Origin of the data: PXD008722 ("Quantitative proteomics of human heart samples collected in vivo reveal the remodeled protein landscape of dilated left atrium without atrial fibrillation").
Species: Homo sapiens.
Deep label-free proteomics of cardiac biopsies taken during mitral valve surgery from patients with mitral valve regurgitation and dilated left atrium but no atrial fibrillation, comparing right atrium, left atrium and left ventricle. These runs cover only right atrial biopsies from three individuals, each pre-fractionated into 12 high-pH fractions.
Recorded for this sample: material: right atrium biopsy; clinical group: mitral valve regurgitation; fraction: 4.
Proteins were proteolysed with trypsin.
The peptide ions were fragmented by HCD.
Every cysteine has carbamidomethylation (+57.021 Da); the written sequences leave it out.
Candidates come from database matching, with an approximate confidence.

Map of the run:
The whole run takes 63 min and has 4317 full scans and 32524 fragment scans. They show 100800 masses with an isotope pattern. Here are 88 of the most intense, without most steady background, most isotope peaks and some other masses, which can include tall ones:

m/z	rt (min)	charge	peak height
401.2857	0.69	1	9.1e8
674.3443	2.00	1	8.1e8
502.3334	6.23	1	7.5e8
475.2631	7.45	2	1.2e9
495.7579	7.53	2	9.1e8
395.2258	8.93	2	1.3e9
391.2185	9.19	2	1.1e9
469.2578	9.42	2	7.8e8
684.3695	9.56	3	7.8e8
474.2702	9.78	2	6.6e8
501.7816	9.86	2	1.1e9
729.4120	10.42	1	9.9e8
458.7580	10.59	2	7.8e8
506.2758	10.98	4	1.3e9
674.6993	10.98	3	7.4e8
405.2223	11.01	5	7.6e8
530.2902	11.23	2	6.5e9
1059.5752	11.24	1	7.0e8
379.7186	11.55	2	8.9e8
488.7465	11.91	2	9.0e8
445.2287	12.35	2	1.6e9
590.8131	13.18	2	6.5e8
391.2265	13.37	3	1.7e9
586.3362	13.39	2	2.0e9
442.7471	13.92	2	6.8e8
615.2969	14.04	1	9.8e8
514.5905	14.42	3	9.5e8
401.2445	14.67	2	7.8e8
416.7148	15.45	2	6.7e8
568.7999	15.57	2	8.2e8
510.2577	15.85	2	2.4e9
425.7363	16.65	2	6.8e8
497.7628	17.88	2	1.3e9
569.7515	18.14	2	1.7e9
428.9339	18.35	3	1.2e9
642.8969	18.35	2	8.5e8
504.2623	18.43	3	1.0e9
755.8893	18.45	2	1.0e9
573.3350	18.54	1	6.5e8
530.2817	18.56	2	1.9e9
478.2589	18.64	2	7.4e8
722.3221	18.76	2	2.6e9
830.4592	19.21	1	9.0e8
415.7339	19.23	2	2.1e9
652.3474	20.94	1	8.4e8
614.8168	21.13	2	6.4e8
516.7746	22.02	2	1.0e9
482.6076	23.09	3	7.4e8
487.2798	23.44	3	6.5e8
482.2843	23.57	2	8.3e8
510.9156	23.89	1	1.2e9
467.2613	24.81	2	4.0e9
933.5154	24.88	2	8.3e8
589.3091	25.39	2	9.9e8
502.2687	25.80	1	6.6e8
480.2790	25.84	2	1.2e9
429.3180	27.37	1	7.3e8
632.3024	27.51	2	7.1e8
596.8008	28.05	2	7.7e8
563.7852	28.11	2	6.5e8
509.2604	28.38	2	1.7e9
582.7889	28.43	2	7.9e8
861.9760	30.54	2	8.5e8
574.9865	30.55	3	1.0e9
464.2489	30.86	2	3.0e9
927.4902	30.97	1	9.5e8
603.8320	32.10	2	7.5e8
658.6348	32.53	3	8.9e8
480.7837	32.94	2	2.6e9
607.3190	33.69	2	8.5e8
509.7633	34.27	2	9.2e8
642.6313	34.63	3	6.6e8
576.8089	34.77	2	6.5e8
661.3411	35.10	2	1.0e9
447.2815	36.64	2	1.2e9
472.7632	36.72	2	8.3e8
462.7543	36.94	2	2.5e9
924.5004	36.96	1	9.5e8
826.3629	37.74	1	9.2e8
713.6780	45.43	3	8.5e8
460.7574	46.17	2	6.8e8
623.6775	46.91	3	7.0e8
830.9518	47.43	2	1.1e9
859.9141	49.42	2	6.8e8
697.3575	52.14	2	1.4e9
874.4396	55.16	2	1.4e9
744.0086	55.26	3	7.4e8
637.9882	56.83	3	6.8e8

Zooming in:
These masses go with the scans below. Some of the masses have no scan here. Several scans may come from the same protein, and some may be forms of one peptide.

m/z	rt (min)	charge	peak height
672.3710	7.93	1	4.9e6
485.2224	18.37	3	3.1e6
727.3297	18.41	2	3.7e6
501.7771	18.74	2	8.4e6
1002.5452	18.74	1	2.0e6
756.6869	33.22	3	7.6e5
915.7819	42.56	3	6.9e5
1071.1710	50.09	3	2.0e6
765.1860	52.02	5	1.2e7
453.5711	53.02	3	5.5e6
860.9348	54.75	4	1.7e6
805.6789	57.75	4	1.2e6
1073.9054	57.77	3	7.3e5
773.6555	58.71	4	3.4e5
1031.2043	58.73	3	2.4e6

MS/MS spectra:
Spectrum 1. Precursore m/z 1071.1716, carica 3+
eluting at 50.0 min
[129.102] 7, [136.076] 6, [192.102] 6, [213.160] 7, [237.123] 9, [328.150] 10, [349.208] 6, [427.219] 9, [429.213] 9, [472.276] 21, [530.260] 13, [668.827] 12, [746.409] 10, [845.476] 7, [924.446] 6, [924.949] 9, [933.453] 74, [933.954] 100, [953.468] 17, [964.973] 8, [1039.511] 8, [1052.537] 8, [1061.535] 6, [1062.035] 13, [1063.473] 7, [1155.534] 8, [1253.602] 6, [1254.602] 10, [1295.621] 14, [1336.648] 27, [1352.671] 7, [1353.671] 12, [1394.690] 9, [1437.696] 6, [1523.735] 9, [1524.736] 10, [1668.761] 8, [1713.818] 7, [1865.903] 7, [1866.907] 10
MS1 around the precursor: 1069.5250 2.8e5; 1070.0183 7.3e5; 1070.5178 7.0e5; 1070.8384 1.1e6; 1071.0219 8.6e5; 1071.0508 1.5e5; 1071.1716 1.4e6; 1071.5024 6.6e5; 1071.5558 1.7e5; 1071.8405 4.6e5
Peak labels:
- 1039.51: y8
- 1336.65: y11
- 668.83: y11++
- 1437.70: y12
- 1865.90: y16
- 933.45: y16++
- 924.45: y16-H2O++
- 924.95: y16-NH3++
- 237.12: a2
- 328.15: int(TPE)
- 429.21: int(PPYA)
- 530.26: int(PPYAT)
- 136.08: Y immonium
- 933.95: y16++ iso1
- 1866.91: y16 iso1
First choice: YTPSSTSASEFSVPPYATPEAQEEEIVHR at M+2 (low)

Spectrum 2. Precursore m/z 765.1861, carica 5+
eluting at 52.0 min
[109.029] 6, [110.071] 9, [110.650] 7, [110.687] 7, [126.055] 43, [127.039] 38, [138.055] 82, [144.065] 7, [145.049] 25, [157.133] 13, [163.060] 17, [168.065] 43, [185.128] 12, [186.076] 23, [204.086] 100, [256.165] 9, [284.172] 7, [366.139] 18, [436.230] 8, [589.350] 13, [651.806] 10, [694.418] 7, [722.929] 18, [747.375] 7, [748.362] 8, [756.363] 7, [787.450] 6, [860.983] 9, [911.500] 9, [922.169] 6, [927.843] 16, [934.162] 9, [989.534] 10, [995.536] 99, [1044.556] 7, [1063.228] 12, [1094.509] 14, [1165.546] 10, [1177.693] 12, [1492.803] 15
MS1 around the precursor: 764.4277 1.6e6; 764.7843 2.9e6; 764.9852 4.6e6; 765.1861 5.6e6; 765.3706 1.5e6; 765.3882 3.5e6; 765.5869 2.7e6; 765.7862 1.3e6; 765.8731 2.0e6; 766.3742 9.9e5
Peak labels:
- 284.17: y2
- 1177.69: y10
- 589.35: y10++
- 694.42: y12++
- 722.93: y13++
- 787.45: y14++
- 860.98: y15++
- 911.50: y16++
- 185.13: b2
- 256.17: b3
- 157.13: a2
- 138.06: HexNAc fragment
- 144.07: HexNAc fragment
- 168.07: HexNAc-2H2O
- 186.08: HexNAc-H2O
- 204.09: HexNAc
- 366.14: HexHexNAc
- 927.84: Y0+++
- 995.54: Y1+++
- 1063.23: Y2+++
- 1492.80: Y1++
- 110.07: H immonium
First choice: ALAYGEKN[Glycan:HexNAc2Hex3Fuc1]LTFEGPLPEKIELLAHK at M+2 (fairly high)

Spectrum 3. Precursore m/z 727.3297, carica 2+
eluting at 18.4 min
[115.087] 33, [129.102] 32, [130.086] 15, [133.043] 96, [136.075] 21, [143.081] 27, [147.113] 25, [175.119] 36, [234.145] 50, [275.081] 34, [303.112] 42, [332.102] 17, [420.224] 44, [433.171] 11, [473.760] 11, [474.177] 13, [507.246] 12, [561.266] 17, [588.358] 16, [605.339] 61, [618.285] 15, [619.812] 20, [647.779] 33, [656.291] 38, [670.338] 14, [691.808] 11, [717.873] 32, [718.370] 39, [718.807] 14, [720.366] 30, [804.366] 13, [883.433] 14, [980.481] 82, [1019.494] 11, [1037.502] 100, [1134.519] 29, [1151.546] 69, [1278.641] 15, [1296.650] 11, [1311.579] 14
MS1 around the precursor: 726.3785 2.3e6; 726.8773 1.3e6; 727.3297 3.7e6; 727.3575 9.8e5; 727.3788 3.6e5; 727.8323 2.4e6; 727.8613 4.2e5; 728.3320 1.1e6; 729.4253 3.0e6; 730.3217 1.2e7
Peak labels:
- 147.11: y1
- 234.15: y2
- 420.22: y3
- 605.34: y5
- 720.37: y6
- 883.43: y7
- 980.48: y8
- 1037.50: y9
- 1151.55: y10
- 1311.58: y11
- 656.29: y11++
- 691.81: y12++
- 143.08: b2
- 303.11: b3
- 474.18: b5
- 129.10: y1-H2O
- 130.09: y1-NH3
- 1019.49: y9-H2O
- 1134.52: y10-NH3
- 647.78: y11-NH3++
- 115.09: a2
- 275.08: int(CN)
- 332.10: int(CNG)
- 433.17: int(GPYD)
- 561.27: int(PYDGK)
- 133.04: C(cam) immonium
- 136.08: Y immonium
First choice: AACNGPYDGKWSK (high)

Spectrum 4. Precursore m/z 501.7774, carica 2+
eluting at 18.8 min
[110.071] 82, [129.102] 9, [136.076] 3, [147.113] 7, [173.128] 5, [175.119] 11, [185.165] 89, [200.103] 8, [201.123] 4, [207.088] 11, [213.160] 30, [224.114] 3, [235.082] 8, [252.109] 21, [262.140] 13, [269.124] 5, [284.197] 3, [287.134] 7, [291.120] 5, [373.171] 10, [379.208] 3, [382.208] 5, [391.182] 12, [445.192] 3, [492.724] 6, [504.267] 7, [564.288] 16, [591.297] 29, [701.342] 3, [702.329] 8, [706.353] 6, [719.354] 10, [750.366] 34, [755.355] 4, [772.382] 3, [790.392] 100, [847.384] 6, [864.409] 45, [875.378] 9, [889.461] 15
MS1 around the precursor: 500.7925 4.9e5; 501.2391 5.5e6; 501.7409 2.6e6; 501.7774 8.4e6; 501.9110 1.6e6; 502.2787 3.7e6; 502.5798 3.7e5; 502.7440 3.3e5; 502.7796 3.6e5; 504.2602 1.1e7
Peak labels:
- 147.11: y1
- 262.14: y2
- 391.18: y3
- 504.27: y4
- 591.30: y5
- 719.35: y6
- 790.39: y7
- 889.46: y8
- 213.16: b2
- 284.20: b3
- 129.10: y1-H2O
- 373.17: y3-H2O
- 701.34: y6-H2O
- 702.33: y6-NH3
- 772.38: y7-H2O
- 185.17: a2
- 173.13: int(SI-CO)
- 200.10: int(AQ)
- 201.12: int(SI)
- 269.12: int(AQS-H2O)
- 287.13: int(AQS)
- 445.19: int(SIED)
First choice: LVAQSIEDK (high)
Probable second peptide in the scan: HNWGQGFR (2+), giving y1 175.12, b2 252.11, y3 379.21, y5 564.29, y6 750.37, y7 864.41

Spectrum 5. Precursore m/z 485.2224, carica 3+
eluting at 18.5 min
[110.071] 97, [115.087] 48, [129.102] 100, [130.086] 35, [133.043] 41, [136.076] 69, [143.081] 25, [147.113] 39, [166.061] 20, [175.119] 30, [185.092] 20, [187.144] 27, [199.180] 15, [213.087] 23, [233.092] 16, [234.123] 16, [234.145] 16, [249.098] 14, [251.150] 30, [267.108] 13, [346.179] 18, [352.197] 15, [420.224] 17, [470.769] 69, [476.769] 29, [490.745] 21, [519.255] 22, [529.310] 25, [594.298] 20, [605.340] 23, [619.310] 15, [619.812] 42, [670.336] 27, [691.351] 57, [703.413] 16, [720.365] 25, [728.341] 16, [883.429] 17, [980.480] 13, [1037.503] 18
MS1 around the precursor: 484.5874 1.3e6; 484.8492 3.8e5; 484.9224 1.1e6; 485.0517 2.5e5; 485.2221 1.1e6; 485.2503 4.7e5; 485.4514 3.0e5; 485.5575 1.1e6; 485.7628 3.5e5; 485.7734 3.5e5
Same neutral mass as scan 3, at another charge and at about the same time. The peaks in common include scan 3's y1, y2, y3, y5, y6, y7, y8 and y9.
Peak labels:
- 147.11: y1
- 234.15: y2
- 420.22: y3
- 605.34: y5
- 720.37: y6
- 883.43: y7
- 980.48: y8
- 490.75: y8++
- 1037.50: y9
- 519.26: y9++
- 143.08: b2
- 129.10: y1-H2O
- 130.09: y1-NH3
- 115.09: a2
- 133.04: C(cam) immonium
- 136.08: Y immonium
First choice: AACNGPYDGKWSK (high)

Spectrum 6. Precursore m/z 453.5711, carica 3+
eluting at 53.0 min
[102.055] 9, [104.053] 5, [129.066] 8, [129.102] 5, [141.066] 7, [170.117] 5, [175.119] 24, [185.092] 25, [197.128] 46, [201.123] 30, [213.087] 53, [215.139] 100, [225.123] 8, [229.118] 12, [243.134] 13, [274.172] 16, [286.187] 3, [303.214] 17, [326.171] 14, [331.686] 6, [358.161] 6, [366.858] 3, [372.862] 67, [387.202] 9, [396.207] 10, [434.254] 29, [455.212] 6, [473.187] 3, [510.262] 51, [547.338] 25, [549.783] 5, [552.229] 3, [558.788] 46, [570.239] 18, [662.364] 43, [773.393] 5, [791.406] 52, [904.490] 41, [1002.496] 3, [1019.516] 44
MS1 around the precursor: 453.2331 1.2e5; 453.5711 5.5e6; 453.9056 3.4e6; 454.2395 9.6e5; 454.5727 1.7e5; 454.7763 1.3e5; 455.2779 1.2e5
Peak labels:
- 175.12: y1
- 303.21: y2
- 434.25: y3
- 547.34: y4
- 274.17: y4++
- 662.36: y5
- 331.69: y5++
- 791.41: y6
- 396.21: y6++
- 904.49: y7
- 1019.52: y8
- 510.26: y8++
- 558.79: y9++
- 372.86: y9+++
- 243.13: b2
- 455.21: b4
- 286.19: y2-NH3
- 773.39: y6-H2O
- 387.20: y6-H2O++
- 1002.50: y8-NH3
- 549.78: y9-H2O++
- 225.12: b2-H2O
- 102.06: a1
- 215.14: a2
- 185.09: int(PD-CO)
- 201.12: int(DL-CO)
- 213.09: int(PD)
- 229.12: int(DL)
- 326.17: int(LPD)
- 358.16: int(DLE)
- 473.19: int(DLED)
- 570.24: int(PDLED)
- 104.05: M immonium
First choice: ELPDLEDLMKR (high)

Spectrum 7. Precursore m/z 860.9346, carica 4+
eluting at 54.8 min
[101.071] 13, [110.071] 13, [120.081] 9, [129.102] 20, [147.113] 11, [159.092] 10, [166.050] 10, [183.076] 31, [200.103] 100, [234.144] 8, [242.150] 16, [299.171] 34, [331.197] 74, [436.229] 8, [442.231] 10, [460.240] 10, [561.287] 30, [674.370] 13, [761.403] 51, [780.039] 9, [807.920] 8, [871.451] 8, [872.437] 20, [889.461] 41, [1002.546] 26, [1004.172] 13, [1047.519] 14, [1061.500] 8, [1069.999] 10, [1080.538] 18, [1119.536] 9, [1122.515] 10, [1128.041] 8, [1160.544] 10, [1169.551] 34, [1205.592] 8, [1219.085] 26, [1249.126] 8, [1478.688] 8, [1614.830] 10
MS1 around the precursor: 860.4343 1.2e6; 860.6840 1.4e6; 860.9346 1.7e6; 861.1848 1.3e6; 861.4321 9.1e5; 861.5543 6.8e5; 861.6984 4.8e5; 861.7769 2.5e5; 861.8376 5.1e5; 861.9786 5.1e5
Peak labels:
- 147.11: y1
- 234.14: y2
- 331.20: y3
- 460.24: y4
- 561.29: y5
- 674.37: y6
- 761.40: y7
- 889.46: y8
- 1002.55: y9
- 1614.83: y15
- 807.92: y15++
- 1128.04: y21++
- 1047.52: y29+++
- 1080.54: y30+++
- 200.10: b2
- 299.17: b3
- 1169.55: b22++
- 780.04: b22+++
- 1219.09: b23++
- 129.10: y1-H2O
- 442.23: y4-H2O
- 871.45: y8-H2O
- 872.44: y8-NH3
- 436.23: y8-H2O++
- 1119.54: y21-NH3++
- 183.08: b2-NH3
- 1160.54: b22-H2O++
- 242.15: int(LQ)
- 101.07: Q immonium
- 110.07: H immonium
First choice: AQVMGDILDKLSEETGHPNSSQVLQSITEPSK at M+2 (fairly high)

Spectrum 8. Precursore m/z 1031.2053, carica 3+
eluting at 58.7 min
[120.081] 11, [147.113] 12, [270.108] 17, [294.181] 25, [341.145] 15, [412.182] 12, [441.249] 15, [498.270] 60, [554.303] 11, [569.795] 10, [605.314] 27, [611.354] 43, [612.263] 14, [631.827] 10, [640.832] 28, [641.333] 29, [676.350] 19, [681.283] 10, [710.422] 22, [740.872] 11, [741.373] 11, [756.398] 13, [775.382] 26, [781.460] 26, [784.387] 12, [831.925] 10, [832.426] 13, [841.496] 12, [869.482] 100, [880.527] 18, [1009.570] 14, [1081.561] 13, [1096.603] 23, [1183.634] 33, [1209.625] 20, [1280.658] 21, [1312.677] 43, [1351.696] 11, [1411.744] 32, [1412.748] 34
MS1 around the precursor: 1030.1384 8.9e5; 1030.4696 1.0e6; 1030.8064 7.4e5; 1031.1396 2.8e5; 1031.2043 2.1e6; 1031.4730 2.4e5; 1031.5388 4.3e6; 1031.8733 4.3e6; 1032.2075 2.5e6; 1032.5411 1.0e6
Peak labels:
- 147.11: y1
- 294.18: y2
- 441.25: y3
- 498.27: y4
- 611.35: y5
- 710.42: y6
- 781.46: y7
- 880.53: y8
- 1009.57: y9
- 1096.60: y10
- 1183.63: y11
- 1312.68: y12
- 1411.74: y13
- 554.30: b6
- 756.40: b8
- 869.48: b9
- 1081.56: b11
- 569.80: b12++
- 1209.63: b13
- 605.31: b13++
- 1280.66: b14
- 640.83: b14++
- 1351.70: b15
- 676.35: b15++
- 740.87: b16++
- 784.39: b17++
- 631.83: b14-H2O++
- 775.38: b17-H2O++
- 831.93: b18-H2O++
- 270.11: int(PDG)
- 341.15: int(PDGA)
- 412.18: int(PDGAA)
- 120.08: F immonium
- 641.33: b14++ iso1
- 741.37: b16++ iso1
- 832.43: b18-H2O++ iso1
- 1412.75: y13 iso1
First choice: RTGPAATTLPDGAAAESLVESSEVAVIGFFK (high)

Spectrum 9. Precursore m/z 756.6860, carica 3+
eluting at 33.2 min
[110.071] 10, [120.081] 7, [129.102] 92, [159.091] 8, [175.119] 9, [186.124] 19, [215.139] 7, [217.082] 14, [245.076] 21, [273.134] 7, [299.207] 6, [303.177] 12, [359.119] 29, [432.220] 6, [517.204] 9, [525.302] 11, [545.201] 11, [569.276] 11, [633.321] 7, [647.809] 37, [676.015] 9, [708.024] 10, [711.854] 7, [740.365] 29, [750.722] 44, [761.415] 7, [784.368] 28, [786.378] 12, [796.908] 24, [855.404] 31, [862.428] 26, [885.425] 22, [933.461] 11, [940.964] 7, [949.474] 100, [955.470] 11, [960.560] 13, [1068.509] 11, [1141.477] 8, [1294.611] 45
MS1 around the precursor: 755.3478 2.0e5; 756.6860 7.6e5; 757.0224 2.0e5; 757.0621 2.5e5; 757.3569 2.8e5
Peak labels:
- 175.12: y1
- 303.18: y2
- 432.22: y3
- 569.28: y4
- 784.37: y6
- 855.40: y7
- 1068.51: y9
- 1294.61: y11
- 647.81: y11++
- 711.85: y12++
- 740.37: y13++
- 796.91: y14++
- 862.43: y15++
- 955.47: y16++
- 245.08: b2
- 359.12: b3
- 545.20: b4
- 217.08: a2
- 517.20: a4
- 186.12: int(GK)
- 299.21: int(LGK)
- 110.07: H immonium
- 159.09: W immonium
First choice: DENWMLGKPENVASQHEQR (high)

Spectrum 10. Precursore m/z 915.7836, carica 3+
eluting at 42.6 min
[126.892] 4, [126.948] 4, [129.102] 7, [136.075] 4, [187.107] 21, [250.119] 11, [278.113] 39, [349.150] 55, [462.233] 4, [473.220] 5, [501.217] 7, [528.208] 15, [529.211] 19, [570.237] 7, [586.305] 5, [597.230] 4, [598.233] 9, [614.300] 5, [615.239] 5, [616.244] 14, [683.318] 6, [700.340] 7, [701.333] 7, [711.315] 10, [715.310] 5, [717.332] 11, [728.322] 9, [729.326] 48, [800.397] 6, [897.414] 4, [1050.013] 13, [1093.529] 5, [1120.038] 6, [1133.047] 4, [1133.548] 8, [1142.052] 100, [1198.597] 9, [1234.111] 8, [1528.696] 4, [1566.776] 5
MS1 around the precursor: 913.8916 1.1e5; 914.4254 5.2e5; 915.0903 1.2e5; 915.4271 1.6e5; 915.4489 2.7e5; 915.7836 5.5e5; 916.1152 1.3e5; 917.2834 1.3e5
Peak labels:
- 717.33: y6
- 800.40: y15++
- 1050.01: y20++
- 1093.53: y21++
- 1142.05: y22++
- 1198.60: y23++
- 1234.11: y24++
- 278.11: b2
- 349.15: b3
- 462.23: b4
- 1133.05: y22-H2O++
- 1133.55: y22-NH3++
- 250.12: a2
- 136.08: Y immonium
First choice: NYALPSPATTEGGSLTPVRDSPCTPR at M+1 (fairly high)

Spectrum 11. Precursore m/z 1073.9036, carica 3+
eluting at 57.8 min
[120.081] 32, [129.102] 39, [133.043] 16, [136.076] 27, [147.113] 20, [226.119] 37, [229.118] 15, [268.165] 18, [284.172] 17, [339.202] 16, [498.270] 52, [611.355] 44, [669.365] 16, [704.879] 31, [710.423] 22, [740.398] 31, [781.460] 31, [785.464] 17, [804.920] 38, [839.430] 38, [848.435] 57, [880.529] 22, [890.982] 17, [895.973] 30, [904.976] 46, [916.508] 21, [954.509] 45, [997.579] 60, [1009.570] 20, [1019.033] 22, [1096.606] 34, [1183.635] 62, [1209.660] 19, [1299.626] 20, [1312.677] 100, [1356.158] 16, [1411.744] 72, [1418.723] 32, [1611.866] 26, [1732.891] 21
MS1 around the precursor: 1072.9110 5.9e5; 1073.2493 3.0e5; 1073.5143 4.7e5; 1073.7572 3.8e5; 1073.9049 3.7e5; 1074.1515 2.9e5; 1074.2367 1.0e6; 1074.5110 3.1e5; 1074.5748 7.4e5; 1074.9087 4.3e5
Relative to scan 8, this peptide measures about 128.09 Da heavier. Shared peaks include scan 8's y6, y7, y8, y9, y10, y11, y12 and y13. Moved by the same mass, divided by the ion's charge: scan 8's b9 to 997.58 (b10 here), b11 to 1209.66 (b12 here), b13++ to 669.37 (b14++ here), b14++ to 704.88 (b15++ here), b15++ to 740.40 (b16++ here).
Peak labels:
- 147.11: y1
- 498.27: y4
- 710.42: y6
- 781.46: y7
- 880.53: y8
- 1009.57: y9
- 1096.61: y10
- 1183.64: y11
- 1312.68: y12
- 1411.74: y13
- 1611.87: y15
- 997.58: b10
- 1209.66: b12
- 669.37: b14++
- 704.88: b15++
- 740.40: b16++
- 804.92: b17++
- 848.44: b18++
- 904.98: b19++
- 954.51: b20++
- 1019.03: b21++
- 129.10: y1-H2O
- 839.43: b18-H2O++
- 895.97: b19-H2O++
- 226.12: int(GPA)
- 229.12: int(VE)
- 120.08: F immonium
First choice: KRTGPAATTLPDGAAAESLVESSEVAVIGFFK (high)

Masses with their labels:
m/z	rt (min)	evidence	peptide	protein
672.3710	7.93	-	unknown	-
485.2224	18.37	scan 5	AACNGPYDGKWSK	GLOD4 (or a close relative)
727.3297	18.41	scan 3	AACNGPYDGKWSK	GLOD4 (or a close relative)
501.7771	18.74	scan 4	LVAQSIEDK	CMYA5
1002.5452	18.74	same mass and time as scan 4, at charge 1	LVAQSIEDK	CMYA5
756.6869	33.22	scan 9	DENWMLGKPENVASQHEQR	CMYA5
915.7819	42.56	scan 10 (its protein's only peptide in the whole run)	NYALPSPATTEGGSLTPVRDSPCTPR at M+1	RPTOR (rests on one peptide)
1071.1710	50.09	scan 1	YTPSSTSASEFSVPPYATPEAQEEEIVHR at M+2 (uncertain)	CMYA5, if the peptide is right
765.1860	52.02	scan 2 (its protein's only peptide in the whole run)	ALAYGEKN[Glycan:HexNAc2Hex3Fuc1]LTFEGPLPEKIELLAHK at M+2	SIAE (rests on one peptide)
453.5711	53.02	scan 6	ELPDLEDLMKR	GLOD4 (or a close relative)
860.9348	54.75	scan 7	AQVMGDILDKLSEETGHPNSSQVLQSITEPSK at M+2	CMYA5
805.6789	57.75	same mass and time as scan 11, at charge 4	KRTGPAATTLPDGAAAESLVESSEVAVIGFFK	P4HB
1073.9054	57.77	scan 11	KRTGPAATTLPDGAAAESLVESSEVAVIGFFK	P4HB
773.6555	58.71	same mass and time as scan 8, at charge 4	RTGPAATTLPDGAAAESLVESSEVAVIGFFK	P4HB
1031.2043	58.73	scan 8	RTGPAATTLPDGAAAESLVESSEVAVIGFFK	P4HB

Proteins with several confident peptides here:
- Scans 3, 5 and 6: 2 peptides of Isoform 2 of Glyoxalase domain-containing protein 4 (GLOD4, Q9HC38-2). These scans cover residues 43-55 and 210-220 of its 298 residues. Each could also come from a close relative.
- Scans 4, 7 and 9: 3 peptides of Cardiomyopathy-associated protein 5 (CMYA5, Q8N3K9). These scans cover residues 287-295, 1780-1811 and 1891-1909 of its 4069 residues. Scan 1 may belong here too.
- Scans 8 and 11: 2 peptides of Protein disulfide-isomerase (P4HB, P07237). These scans cover residues 131-162 of its 508 residues.